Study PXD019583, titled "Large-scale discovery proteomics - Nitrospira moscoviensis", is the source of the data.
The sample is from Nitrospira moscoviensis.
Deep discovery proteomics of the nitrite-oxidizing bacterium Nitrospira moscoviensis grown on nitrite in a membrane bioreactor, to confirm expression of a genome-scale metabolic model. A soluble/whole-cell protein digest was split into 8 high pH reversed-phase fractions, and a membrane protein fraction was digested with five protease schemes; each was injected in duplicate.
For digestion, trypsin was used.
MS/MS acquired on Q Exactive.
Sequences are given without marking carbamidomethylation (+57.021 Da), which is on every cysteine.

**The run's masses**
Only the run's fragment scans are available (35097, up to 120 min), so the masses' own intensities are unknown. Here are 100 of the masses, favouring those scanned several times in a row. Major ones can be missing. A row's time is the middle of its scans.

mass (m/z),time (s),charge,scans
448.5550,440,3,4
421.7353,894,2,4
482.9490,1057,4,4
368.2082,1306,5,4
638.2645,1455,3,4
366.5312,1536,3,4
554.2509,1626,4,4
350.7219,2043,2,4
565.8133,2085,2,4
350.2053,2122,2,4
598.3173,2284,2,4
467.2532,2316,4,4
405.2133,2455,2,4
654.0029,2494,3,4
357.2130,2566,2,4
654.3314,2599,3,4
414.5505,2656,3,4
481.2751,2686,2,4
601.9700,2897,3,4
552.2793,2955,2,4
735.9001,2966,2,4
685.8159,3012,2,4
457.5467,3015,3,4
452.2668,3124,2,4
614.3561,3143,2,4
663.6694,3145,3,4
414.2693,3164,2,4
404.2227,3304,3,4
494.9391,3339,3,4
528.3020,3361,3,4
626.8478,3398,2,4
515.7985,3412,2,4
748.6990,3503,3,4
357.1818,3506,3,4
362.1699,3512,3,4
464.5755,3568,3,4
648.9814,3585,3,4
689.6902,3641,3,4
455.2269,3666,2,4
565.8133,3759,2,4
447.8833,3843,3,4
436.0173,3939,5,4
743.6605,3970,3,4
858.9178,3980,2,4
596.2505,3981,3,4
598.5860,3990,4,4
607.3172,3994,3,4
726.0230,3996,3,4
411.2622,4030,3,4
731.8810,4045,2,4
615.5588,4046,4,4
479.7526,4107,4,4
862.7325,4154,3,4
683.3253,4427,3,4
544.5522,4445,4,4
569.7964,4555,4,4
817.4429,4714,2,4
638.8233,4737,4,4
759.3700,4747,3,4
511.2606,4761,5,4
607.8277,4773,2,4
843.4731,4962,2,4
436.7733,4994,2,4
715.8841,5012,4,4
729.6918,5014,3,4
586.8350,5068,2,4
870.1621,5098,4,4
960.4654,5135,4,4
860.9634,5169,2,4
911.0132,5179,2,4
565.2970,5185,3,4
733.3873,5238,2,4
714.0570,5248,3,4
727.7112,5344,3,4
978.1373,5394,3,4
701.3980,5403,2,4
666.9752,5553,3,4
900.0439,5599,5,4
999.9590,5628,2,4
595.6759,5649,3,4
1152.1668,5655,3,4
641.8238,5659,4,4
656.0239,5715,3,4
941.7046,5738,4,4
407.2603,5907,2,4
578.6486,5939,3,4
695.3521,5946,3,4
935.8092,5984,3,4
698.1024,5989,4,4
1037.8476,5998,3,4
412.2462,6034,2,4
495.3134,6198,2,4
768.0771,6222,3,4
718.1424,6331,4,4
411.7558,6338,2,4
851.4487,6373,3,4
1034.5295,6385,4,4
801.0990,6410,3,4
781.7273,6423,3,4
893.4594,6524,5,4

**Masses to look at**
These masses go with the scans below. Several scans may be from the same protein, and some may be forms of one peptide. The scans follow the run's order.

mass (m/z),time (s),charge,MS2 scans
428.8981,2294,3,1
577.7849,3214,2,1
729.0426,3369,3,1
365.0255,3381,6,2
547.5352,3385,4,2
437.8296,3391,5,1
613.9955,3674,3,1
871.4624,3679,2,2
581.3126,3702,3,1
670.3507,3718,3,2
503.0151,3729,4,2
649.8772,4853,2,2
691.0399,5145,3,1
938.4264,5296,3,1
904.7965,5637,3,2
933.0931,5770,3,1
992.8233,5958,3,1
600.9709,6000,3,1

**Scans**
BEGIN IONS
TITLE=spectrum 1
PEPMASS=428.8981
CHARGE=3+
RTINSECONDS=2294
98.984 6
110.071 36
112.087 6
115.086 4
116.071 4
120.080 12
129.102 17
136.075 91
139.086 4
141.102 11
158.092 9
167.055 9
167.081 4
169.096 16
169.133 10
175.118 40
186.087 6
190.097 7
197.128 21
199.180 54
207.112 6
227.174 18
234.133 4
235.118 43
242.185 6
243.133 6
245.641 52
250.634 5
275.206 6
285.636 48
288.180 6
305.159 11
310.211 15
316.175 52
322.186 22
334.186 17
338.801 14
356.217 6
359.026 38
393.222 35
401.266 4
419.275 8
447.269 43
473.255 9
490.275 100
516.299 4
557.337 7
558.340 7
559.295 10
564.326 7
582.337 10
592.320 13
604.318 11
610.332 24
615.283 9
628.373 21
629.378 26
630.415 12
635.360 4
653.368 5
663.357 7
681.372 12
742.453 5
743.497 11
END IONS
Candidate sequences:
1. HPVIYANPAFR 99%
Explained peaks:
Imm-H	110.071
Imm-R-NH3	112.087
Imm-F	120.080
Imm-Y	136.075
int. PA-CO	141.102
y1-NH3	158.092
int. PA	169.096
int. PV-CO	169.133
y1	175.118
int. AN	186.087
int. PV	197.128
b2	235.118
y4++	245.641
y2-NH3	305.159
int. PVI	310.211
b3-H2O	316.175
y2	322.186
b3	334.186
y3	393.222
a4	419.275
b4	447.269
y4	490.275
a5	582.337
b5-H2O	592.320
y5	604.318
b5	610.332
b6-H2O	663.357
b6	681.372

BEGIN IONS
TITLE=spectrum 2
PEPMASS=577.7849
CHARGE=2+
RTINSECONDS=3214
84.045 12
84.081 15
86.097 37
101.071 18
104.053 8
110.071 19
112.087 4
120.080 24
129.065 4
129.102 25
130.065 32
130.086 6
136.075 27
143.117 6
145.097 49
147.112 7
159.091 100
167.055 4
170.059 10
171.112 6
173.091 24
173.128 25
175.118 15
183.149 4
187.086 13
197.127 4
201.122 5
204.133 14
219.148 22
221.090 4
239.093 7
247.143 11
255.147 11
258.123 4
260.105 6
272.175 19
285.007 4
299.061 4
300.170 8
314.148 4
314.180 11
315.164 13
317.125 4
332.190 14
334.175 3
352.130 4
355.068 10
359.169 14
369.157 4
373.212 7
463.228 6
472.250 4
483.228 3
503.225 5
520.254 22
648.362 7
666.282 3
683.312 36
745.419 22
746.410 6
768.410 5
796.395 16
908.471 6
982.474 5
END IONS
Candidate sequences:
1. TAWLYGMQGK 99%
Explained peaks:
Imm-Q-NH3	84.045
Imm-K-NH3	84.081
Imm-L/I	86.097
Imm-Q	101.071
Imm-M	104.053
y1-H2O	129.102
y1-NH3	130.086
Imm-Y	136.075
a2	145.097
y1	147.112
Imm-W	159.091
b2	173.091
y2	204.133
int. YG	221.090
int. AW	258.123
int. MQ	260.105
int. WL-CO	272.175
int. WL	300.170
y3-H2O	314.180
y3-NH3	315.164
int. GMQ	317.125
y3	332.190
int. LYG	334.175
int. YGM	352.130
b3	359.169
y4	463.228
b4	472.250
y8-NH3++	483.228
y5-NH3	503.225
y5	520.254
y6-NH3	666.282
y6	683.312
y7	796.395
y8	982.474

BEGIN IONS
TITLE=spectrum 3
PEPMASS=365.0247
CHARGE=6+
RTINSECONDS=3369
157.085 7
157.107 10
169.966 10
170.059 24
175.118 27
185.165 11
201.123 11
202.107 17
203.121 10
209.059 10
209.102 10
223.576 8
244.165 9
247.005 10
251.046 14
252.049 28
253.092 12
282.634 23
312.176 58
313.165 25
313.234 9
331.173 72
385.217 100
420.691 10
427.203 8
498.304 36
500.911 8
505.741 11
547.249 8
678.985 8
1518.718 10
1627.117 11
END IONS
Candidate sequences:
1. RLDLAVEAAHVGIFEHDHR 90%
Explained peaks:
y1-H2O	157.107
y1	175.118
int. AH	209.102
int. HD	253.092
y4++	282.634
y2	312.176
b3	385.217
y6++	420.691
y3	427.203
b4	498.304
y8++	505.741

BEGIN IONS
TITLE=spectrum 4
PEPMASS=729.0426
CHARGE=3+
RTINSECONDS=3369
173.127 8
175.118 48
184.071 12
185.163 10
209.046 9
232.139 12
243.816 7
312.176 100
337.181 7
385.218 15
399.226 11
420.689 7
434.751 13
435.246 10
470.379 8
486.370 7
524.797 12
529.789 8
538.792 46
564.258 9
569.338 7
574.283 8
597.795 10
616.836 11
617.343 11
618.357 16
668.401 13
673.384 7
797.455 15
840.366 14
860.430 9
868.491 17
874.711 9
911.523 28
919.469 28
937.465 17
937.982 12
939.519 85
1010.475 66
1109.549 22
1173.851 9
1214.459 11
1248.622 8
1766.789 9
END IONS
The same neutral mass as scan 3, at another charge and at about the same time. Shared peaks include scan 3's b3, y1, y2 and y6++.
Candidate sequences:
1. RLDLAVEAAHVGIFEHDHR 99%
Explained peaks:
y1	175.118
y2	312.176
b3	385.218
b7++	399.226
y6++	420.689
b8++	434.751
b10-H2O++	529.789
b10++	538.792
y4	564.258
b5	569.338
b12++	616.836
b12++ iso1	617.343
b6	668.401
b13++	673.384
b7	797.455
y6	840.366
b8	868.491
a9	911.523
b17++	937.465
b9	939.519
y8	1010.475
y9	1109.549

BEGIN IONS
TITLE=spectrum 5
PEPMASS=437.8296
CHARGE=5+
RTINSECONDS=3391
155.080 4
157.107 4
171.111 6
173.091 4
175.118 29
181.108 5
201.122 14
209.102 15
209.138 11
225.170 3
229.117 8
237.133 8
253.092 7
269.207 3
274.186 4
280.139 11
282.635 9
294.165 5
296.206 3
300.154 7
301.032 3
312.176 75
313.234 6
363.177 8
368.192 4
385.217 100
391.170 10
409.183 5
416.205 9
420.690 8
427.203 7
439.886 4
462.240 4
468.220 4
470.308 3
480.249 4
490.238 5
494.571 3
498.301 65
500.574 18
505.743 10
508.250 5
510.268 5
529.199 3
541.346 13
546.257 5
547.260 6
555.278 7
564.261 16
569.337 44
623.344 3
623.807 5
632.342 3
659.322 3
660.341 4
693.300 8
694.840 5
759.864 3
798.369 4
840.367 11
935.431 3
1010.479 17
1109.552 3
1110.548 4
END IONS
Same neutral mass as scan 4, in a different charge state and at about the same time. Recurring here: that scan's b5, y1, y2, y4, y6, y6++, y8 and y9.
Candidate sequences:
1. RLDLAVEAAHVGIFEHDHR 99%
Explained peaks:
y1-H2O	157.107
int. AV	171.111
y1	175.118
int. AH-CO	181.108
int. LD-CO	201.122
int. AH	209.102
int. HV-CO	209.138
int. LD	229.117
int. HV	237.133
int. HD	253.092
int. AAH	280.139
y4++	282.635
y2-H2O	294.165
int. DLA	300.154
y2	312.176
b3-NH3	368.192
b3	385.217
int. EAAH	409.183
y10+++	416.205
y6++	420.690
y3	427.203
y11+++	439.886
y7-H2O++	468.220
a4	470.308
b4	498.301
y8++	505.743
int. FEHD	529.199
a5	541.346
y4-H2O	546.257
y9++	555.278
y4	564.261
b5	569.337
y10++	623.807
y11++	659.322
y5	693.300
y12++	694.840
y6	840.367
y8	1010.479
y9	1109.552
y9 iso1	1110.548

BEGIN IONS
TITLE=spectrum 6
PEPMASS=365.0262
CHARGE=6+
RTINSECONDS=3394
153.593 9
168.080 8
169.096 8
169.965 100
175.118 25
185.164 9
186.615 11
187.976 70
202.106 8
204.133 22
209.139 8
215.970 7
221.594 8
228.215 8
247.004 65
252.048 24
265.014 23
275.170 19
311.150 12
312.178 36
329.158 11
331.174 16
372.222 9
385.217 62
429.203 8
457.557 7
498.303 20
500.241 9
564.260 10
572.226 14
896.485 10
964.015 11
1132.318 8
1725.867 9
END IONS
Same neutral mass as scan 5, at another charge and at about the same time. Shared peaks include that scan's b3, b4, y1, y2 and y4.
Candidate sequences:
1. RLDLAVEAAHVGIFEHDHR 90%
Explained peaks:
y1	175.118
y2	312.178
b3	385.217
b4	498.303
y4	564.260

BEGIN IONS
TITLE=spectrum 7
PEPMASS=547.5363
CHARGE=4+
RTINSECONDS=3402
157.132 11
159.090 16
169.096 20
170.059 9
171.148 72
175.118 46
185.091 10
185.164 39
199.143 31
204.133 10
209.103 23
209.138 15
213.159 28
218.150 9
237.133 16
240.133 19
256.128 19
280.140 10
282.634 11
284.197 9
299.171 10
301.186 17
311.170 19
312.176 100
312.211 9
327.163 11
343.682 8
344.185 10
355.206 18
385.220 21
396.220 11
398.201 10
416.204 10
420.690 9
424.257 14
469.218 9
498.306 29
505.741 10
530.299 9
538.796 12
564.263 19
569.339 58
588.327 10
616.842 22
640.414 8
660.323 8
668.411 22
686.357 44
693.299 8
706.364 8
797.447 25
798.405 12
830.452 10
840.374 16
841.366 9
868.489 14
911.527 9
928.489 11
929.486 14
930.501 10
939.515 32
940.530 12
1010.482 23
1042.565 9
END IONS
Candidate sequences:
1. RLDLAVEAAHVGIFEHDHR via the M+2 peak 99%
Explained peaks:
y1	175.118
int. AH	209.103
int. HV-CO	209.138
int. HV	237.133
int. AAH	280.140
y4++	282.634
int. LAV	284.197
y2	312.176
b3	385.220
y10+++	416.204
y6++	420.690
b4	498.306
y8++	505.741
b10++	538.796
y4	564.263
b5	569.339
b11++	588.327
b12++	616.842
a6	640.414
b6	668.411
y5	693.299
b7	797.447
y6	840.374
b8	868.489
a9	911.527
b17-H2O++	928.489
b9	939.515
y8	1010.482

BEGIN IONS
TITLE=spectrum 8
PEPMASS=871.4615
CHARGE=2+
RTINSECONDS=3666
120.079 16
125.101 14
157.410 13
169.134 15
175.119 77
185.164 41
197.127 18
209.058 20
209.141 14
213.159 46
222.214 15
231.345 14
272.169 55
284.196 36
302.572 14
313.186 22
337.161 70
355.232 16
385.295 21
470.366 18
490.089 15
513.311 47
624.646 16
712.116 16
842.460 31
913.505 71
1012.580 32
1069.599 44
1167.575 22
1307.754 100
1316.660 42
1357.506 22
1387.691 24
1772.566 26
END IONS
Candidate sequences:
1. VIAAASCGVAITDAAVPR 99%
Explained peaks:
int. VP-CO	169.134
y1	175.119
a2	185.164
int. VP	197.127
b2	213.159
y2	272.169
b3	284.196
b4	355.232
y8	842.460
y9	913.505
y10	1012.580
y11	1069.599
y13	1316.660
y14	1387.691

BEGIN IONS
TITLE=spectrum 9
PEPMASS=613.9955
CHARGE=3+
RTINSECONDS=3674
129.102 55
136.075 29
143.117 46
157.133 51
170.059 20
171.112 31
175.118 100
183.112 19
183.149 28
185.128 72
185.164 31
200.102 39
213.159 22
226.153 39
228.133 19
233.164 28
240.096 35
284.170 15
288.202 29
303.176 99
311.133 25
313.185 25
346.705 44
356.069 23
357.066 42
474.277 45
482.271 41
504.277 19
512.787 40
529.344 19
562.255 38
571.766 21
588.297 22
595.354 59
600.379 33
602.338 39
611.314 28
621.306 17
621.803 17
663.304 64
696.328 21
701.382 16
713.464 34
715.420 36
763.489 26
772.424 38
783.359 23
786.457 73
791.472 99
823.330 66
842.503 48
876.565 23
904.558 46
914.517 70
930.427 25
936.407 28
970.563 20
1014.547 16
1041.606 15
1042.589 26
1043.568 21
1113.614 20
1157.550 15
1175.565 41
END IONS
Candidate sequences:
1. LRPDLPVILCTGSDQR 99%
Explained peaks:
y1	175.118
y2	303.176
b6++	346.705
b4	482.271
y5	562.255
b5	595.354
y6	663.304
b7	791.472
y7	823.330
a8	876.565
b8	904.558
y8	936.407

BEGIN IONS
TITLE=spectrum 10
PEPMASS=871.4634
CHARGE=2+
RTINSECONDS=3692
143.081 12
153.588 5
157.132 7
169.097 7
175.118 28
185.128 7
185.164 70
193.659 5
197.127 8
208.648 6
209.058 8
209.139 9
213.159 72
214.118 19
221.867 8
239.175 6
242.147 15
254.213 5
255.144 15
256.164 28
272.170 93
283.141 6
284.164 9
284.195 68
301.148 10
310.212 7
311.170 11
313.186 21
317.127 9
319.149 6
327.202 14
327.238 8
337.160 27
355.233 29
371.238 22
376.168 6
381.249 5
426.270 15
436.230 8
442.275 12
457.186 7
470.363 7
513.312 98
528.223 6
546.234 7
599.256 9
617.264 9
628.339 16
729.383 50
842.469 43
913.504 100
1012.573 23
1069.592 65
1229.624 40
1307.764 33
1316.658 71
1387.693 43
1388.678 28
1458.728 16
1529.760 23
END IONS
Same precursor as scan 8 and at about the same time. Shared peaks include scan 8's y1, y2, y8, y9, y10, y11, y13 and y14.
Candidate sequences:
1. VIAAASCGVAITDAAVPR 99%
Explained peaks:
int. AA	143.081
int. IA-CO	157.132
y1	175.118
int. IA	185.128
a2	185.164
int. VP	197.127
b2	213.159
int. AAA	214.118
int. AAV	242.147
y2-NH3	255.144
int. IAA	256.164
y2	272.170
b3	284.195
int. AAAS	301.148
int. CGV	317.127
int. IAAA	327.202
a4	327.238
b4	355.233
y3	371.238
b5	426.270
y4	442.275
y5	513.312
y6	628.339
y7	729.383
y8	842.469
y9	913.504
y10	1012.573
y11	1069.592
b13	1229.624
y13	1316.658
y14	1387.693
y15	1458.728
y16	1529.760

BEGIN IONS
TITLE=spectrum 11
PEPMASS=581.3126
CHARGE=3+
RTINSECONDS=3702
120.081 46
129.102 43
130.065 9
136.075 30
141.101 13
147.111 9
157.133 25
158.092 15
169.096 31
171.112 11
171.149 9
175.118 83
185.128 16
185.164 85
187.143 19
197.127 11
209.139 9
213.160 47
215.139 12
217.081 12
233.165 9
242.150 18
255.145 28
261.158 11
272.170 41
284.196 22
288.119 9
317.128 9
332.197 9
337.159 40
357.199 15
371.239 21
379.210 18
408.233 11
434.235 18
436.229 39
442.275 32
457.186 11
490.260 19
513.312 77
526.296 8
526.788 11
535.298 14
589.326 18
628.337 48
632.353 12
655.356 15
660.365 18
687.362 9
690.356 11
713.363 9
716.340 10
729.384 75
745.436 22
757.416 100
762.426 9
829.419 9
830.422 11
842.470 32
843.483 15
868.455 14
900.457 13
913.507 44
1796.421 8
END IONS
The same neutral mass as scan 10, in a different charge state and at about the same time. The peaks in common include that scan's y1, y2, y3, y4, y6, y7, y8 and y9.
Candidate sequences:
1. VIAAASCGVAITDAAVPR 99%
Explained peaks:
int. IA-CO	157.133
y1-NH3	158.092
int. VA	171.112
y1	175.118
int. IA	185.128
a2	185.164
int. IT-CO	187.143
int. VP	197.127
b2	213.160
int. IT	215.139
int. TD	217.081
int. AAV	242.150
y2-NH3	255.145
y2	272.170
b3	284.196
int. TDA	288.119
int. CGV	317.128
y3	371.239
y4	442.275
y11-H2O++	526.296
y11-NH3++	526.788
y11++	535.298
y6	628.337
y7	729.384
b9	829.419
y8	842.470
b10	900.457
y9	913.507

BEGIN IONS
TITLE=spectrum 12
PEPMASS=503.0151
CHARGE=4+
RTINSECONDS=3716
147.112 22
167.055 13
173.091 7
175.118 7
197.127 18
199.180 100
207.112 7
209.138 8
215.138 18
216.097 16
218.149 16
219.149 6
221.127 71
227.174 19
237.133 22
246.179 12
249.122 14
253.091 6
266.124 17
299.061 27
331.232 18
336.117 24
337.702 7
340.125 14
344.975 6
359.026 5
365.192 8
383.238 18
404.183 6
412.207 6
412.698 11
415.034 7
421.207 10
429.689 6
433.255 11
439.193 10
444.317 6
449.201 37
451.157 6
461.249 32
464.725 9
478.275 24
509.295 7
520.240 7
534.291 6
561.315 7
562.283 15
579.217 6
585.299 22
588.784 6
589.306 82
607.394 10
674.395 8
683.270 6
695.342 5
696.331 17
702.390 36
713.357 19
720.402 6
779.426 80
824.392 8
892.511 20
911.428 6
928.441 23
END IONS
Candidate sequences:
1. ELVHQLLTFSQQSDHVK 99%
Explained peaks:
y1	147.112
a2	215.138
y2	246.179
int. SDH	340.125
int. VHQ	365.192
y3	383.238
y7-H2O++	412.207
y7-NH3++	412.698
y7++	421.207
int. SDHV	439.193
b4-H2O	461.249
y8++	464.725
int. LVHQ	478.275
y5	585.299
y10++	588.784
b5-H2O	589.306
y6-H2O	695.342
y6-NH3	696.331
b6-H2O	702.390
y6	713.357
b6	720.402
y7-NH3	824.392
y8-NH3	911.428
y8	928.441
Looks chimeric with: LLGDYLIAK [z=2] - y2 218.149, b2 227.174, y3 331.232, y4 444.317, b5 562.283, y7 779.426, y8 892.511

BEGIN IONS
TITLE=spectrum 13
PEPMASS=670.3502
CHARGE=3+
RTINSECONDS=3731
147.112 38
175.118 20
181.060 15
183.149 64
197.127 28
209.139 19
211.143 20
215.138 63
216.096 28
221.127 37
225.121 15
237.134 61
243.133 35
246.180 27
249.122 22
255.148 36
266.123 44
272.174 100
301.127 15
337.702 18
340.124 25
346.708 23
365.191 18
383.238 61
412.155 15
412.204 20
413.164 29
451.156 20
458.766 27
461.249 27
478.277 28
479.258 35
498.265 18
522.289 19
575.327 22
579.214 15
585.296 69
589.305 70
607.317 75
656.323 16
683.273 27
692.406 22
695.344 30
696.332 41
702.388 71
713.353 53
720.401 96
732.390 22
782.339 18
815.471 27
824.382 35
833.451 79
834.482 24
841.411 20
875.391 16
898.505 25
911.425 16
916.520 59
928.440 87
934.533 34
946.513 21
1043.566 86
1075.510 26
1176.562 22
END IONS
Same neutral mass as scan 12, at another charge and at about the same time. Shared peaks include scan 12's b6, y1, y2, y3, y5, y6 and y8.
Candidate sequences:
1. ELVHQLLTFSQQSDHVK 99%
Explained peaks:
y1	147.112
int. VH-CO	209.139
a2	215.138
int. SQ	216.096
int. TF-CO	221.127
b2-H2O	225.121
int. VH	237.134
b2	243.133
y2	246.180
int. TF	249.122
int. HQ	266.123
int. SDH	340.124
int. VHQ	365.191
y3	383.238
y7-H2O++	412.204
b8-H2O++	458.766
b4-H2O	461.249
int. LVHQ	478.277
b4	479.258
y4	498.265
y5	585.296
b5-H2O	589.305
b5	607.317
a6	692.406
y6-H2O	695.344
y6-NH3	696.332
b6-H2O	702.388
y6	713.353
b6	720.401
b7-H2O	815.471
y7-NH3	824.382
y7	841.411
y8-NH3	911.425
b8-H2O	916.520
y8	928.440
b8	934.533
y9	1075.510
y10	1176.562

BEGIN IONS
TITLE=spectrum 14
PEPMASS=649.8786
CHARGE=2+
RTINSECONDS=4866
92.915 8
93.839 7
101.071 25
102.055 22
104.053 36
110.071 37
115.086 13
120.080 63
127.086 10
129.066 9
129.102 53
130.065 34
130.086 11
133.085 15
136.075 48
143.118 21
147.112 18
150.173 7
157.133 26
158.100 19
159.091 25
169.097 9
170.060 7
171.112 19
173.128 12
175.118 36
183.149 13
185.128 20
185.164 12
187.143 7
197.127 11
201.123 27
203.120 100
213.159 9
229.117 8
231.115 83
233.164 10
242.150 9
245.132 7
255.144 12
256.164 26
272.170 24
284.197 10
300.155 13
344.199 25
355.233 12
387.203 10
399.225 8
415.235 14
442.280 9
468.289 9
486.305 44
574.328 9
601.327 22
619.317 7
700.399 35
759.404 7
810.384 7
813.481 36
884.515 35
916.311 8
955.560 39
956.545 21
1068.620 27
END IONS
Candidate sequences:
1. MVLAAIVDITPR 99%
Explained peaks:
Imm-M	104.053
int. LA-CO	157.133
y1	175.118
int. LA	185.128
int. VL-CO	185.164
int. DI-CO	201.123
a2	203.120
int. VL	213.159
int. DI	229.117
b2	231.115
y2-NH3	255.144
int. LAA	256.164
y2	272.170
int. VLA	284.197
b3	344.199
int. VLAA	355.233
int. AIVD	399.225
b4	415.235
y4-H2O	468.289
y4	486.305
y5	601.327
y6	700.399
y7	813.481
y8	884.515
y9	955.560

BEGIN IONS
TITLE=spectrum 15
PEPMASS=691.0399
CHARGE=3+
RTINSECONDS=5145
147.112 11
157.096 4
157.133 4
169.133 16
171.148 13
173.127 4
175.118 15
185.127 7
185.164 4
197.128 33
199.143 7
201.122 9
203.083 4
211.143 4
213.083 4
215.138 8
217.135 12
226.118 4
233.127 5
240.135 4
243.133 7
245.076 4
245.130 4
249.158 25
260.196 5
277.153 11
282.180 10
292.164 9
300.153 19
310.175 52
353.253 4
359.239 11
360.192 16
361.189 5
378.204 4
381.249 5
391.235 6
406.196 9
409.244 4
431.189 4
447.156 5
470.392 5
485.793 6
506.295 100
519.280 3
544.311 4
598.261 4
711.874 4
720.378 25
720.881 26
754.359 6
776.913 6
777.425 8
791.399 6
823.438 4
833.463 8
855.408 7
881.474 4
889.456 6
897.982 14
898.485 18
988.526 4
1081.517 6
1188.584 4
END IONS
Candidate sequences:
1. YLELIPQEDRGAVLDALR 90%
Explained peaks:
y1	175.118
a2	249.158
b2	277.153
int. LDA	300.153
y3	359.239
a3	378.204
b3	406.196
y9++	485.793
b4	519.280
y13-NH3++	711.874
y13++	720.378
y13++ iso1	720.881
y14++	776.913
y15++	833.463
y16++	897.982
y16++ iso1	898.485

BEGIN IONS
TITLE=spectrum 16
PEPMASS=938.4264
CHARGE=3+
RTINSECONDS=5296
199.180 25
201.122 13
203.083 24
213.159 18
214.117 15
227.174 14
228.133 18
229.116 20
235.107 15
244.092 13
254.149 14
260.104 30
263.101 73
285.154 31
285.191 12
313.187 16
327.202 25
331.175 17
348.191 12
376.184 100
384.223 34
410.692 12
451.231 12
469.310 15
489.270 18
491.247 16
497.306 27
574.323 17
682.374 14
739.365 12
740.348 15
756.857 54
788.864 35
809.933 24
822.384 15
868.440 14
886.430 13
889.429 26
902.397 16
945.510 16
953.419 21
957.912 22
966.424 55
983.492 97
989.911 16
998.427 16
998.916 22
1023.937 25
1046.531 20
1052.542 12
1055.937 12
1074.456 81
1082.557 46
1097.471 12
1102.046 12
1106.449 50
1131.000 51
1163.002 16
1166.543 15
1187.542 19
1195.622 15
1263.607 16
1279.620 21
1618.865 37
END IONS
Candidate sequences:
1. FDLLITDQCMPGM[Oxidation]GGDLLAEECRR 90%
Explained peaks:
a2	235.107
b2	263.101
a3	348.191
b3	376.184
y6++	410.692
b4	489.270
y3	491.247
y13++	740.348
y14-CH4SO++	756.857
y14++	788.864
y17-CH4SO++	966.424
y17-NH3++	989.911
y17++	998.427
y18-CH4SO++	1023.937
y8	1046.531
y18++	1055.937
y19-CH4SO++	1074.456
y19-H2O++	1097.471
y19++	1106.449
y20-CH4SO++	1131.000
y20++	1163.002

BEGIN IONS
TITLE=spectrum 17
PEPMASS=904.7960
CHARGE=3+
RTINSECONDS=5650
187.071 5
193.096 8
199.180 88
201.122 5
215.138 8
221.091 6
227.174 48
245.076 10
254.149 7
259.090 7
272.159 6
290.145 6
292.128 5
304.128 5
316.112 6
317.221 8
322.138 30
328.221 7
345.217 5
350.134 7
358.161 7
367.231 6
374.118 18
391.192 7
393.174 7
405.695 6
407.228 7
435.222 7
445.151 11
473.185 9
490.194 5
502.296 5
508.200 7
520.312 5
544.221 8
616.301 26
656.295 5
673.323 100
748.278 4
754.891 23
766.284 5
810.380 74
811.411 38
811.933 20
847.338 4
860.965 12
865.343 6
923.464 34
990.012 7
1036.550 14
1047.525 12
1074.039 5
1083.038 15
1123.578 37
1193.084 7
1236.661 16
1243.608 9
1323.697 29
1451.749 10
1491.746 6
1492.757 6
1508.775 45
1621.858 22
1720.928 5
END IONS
Candidate sequences:
1. LLTGYADEEVLGQSLSLLHGPQTDR 99%
Explained peaks:
int. AD	187.071
int. GY-CO	193.096
a2	199.180
int. SL	201.122
int. LT	215.138
int. GY	221.091
b2	227.174
int. DE	245.076
int. LTG-H2O	254.149
int. EE	259.090
int. LTG	272.159
y2	290.145
int. GYA	292.128
int. TGY-H2O	304.128
int. ADE	316.112
int. TGY	322.138
b3	328.221
int. YAD	350.134
int. EEV	358.161
b4-H2O	367.231
int. DEE	374.118
y3	391.192
int. TGYA	393.174
y7++	405.695
int. LTGY	435.222
int. DEEV	473.185
y5	616.301
y6-NH3	656.295
y6	673.323
y14++	754.891
y7	810.380
y16++	860.965
y8	923.464
y18++	990.012
y9	1036.550
y19++	1047.525
y20-H2O++	1074.039
y20++	1083.038
y10	1123.578
y22++	1193.084
y11	1236.661
y23++	1243.608
y12	1323.697
y13	1451.749
y14-NH3	1491.746
y14-NH3 iso1	1492.757
y14	1508.775
y15	1621.858
y16	1720.928

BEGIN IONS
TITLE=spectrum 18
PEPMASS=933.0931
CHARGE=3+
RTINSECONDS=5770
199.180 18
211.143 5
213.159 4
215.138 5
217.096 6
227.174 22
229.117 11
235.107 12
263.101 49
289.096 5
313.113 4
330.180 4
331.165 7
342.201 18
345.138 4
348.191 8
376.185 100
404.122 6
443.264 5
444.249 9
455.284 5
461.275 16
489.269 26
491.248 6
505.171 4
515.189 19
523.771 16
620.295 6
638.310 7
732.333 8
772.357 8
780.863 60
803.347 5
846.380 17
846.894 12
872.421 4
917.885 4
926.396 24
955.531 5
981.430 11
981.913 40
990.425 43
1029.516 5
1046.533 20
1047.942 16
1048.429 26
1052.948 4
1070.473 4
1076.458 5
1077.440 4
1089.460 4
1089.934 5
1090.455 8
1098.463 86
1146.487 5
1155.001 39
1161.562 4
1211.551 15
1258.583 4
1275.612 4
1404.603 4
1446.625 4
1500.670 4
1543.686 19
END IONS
Compared with scan 16, this peptide measures about 16.00 Da lighter. Recurring here: scan 16's b2, b3, b4, y3 and y8. Moved by the same mass, divided by the ion's charge: that scan's y13++ to 732.333, y14++ to 780.863, y17++ to 990.425, y18++ to 1047.942, y19++ to 1098.463.
Candidate sequences:
1. FDLLITDQCMPGMGGDLLAEECRR 99%
Explained peaks:
int. LL-CO	199.180
int. IT	215.138
int. LL	227.174
int. DL	229.117
a2	235.107
b2	263.101
int. QC	289.096
int. DLL	342.201
int. TDQ	345.138
a3	348.191
b3	376.185
int. DQC	404.122
int. DLLI	455.284
a4	461.275
b4	489.269
y3	491.248
int. TDQC	505.171
int. PGMGGD	515.189
y8++	523.771
y4	620.295
y11++	638.310
y13++	732.333
y14-NH3++	772.357
y14++	780.863
y6-NH3	803.347
y15++	846.380
y16-NH3++	917.885
y16++	926.396
y17-H2O++	981.430
y17-NH3++	981.913
y17++	990.425
y8-NH3	1029.516
y8	1046.533
y18++	1047.942
y19-H2O++	1089.460
y19++	1098.463
y20-NH3++	1146.487
y20++	1155.001
y9	1161.562
y21++	1211.551
y11-NH3	1258.583
y11	1275.612
y13-NH3	1446.625
y14-NH3	1543.686

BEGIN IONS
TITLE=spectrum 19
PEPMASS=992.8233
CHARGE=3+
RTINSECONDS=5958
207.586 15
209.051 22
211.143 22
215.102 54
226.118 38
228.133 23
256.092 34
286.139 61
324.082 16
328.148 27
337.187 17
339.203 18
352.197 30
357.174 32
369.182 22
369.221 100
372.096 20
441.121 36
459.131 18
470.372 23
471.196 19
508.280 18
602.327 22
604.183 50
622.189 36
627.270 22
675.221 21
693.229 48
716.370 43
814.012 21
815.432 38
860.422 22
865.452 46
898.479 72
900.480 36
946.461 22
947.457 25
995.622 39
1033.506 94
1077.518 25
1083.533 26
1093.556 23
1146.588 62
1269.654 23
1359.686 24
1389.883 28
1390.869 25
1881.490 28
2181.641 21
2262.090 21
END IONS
Candidate sequences:
1. LAVESAPNGMLM[Oxidation]ANQDGIISMVNGQIER via the M+2 peak 60%
2. LAVESAPNGM[Oxidation]LMANQDGIISMVNGQIER via the M+2 peak 20%
Too few site-determining ions to place the modification firmly.
Explained peaks under the best match:
y5	602.327
y6	716.370
y7	815.432
y8	946.461
y8 iso1	947.457
y9	1033.506
b11	1083.533
y10	1146.588

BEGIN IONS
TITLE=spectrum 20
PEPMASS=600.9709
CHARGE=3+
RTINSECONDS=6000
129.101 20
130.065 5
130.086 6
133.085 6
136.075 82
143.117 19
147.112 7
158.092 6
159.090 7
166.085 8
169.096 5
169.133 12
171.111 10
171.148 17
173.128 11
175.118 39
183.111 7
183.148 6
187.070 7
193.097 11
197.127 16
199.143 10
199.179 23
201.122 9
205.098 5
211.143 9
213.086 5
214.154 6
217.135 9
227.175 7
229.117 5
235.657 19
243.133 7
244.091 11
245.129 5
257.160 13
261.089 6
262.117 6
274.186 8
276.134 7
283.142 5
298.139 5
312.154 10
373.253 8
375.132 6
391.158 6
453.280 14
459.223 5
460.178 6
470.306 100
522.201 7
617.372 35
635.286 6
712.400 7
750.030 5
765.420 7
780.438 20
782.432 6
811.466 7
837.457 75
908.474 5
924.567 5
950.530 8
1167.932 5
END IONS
Candidate sequences:
1. FGGEMLESLGYFPVVR 99%
Explained peaks:
Imm-Y	136.075
int. LG-CO	143.117
y1-NH3	158.092
int. PV-CO	169.133
int. LG	171.111
int. VV-CO	171.148
int. SL-CO	173.128
y1	175.118
int. SL-H2O	183.111
int. GE	187.070
int. PV	197.127
int. VV	199.143
int. SL	201.122
b2	205.098
int. ML-CO	217.135
y4++	235.657
int. LE	243.133
int. GGE	244.091
int. ML	245.129
y2-NH3	257.160
int. EM	261.089
b3	262.117
y2	274.186
y3	373.253
int. GGEM	375.132
b4	391.158
y4-NH3	453.280
y4	470.306
b5	522.201
y5	617.372
b6	635.286
y6	780.438
y7	837.457
y8	950.530

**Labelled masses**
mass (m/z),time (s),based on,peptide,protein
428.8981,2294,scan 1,HPVIYANPAFR,histidine kinase (A0A0K2G6N9)
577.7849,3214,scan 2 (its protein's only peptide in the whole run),TAWLYGMQGK,rfbD (rests on one peptide)
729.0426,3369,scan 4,RLDLAVEAAHVGIFEHDHR,histidine kinase (A0A0K2G6N9)
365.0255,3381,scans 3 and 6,RLDLAVEAAHVGIFEHDHR,histidine kinase (A0A0K2G6N9)
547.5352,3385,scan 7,RLDLAVEAAHVGIFEHDHR via the M+2 peak,histidine kinase (A0A0K2G6N9)
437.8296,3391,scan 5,RLDLAVEAAHVGIFEHDHR,histidine kinase (A0A0K2G6N9)
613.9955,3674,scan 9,LRPDLPVILCTGSDQR,histidine kinase (A0A0K2G6N9)
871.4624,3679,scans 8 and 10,VIAAASCGVAITDAAVPR,histidine kinase (A0A0K2G6N9)
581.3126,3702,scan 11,VIAAASCGVAITDAAVPR,histidine kinase (A0A0K2G6N9)
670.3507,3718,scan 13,ELVHQLLTFSQQSDHVK,histidine kinase (A0A0K2G6N9)
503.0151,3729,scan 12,ELVHQLLTFSQQSDHVK,histidine kinase (A0A0K2G6N9)
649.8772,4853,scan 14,MVLAAIVDITPR,histidine kinase (A0A0K2G6N9)
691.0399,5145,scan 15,YLELIPQEDRGAVLDALR,histidine kinase (A0A0K2G6N9)
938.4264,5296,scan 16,FDLLITDQCMPGM[Oxidation]GGDLLAEECRR,histidine kinase (A0A0K2G6N9)
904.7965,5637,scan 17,LLTGYADEEVLGQSLSLLHGPQTDR,histidine kinase (A0A0K2G6N9)
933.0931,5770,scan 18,FDLLITDQCMPGMGGDLLAEECRR,histidine kinase (A0A0K2G6N9)
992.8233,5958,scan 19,LAVESAPNGMLM[Oxidation]ANQDGIISMVNGQIER via the M+2 peak (uncertain),"histidine kinase (A0A0K2G6N9), if the peptide is right"
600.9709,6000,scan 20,FGGEMLESLGYFPVVR,histidine kinase (A0A0K2G6N9)

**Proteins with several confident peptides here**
- Scans 1, 3, 4, 5, 6, 7, 8, 9, 10, 11, 12, 13, 14, 15, 16, 17, 18 and 20: 10 peptides of histidine kinase (NITMOv2_0173, A0A0K2G6N9). These scans cover residues 35-88, 401-412, 425-443, 470-487, 611-627, 822-837 and 854-893 of its 956 residues. Scan 19 may belong here too.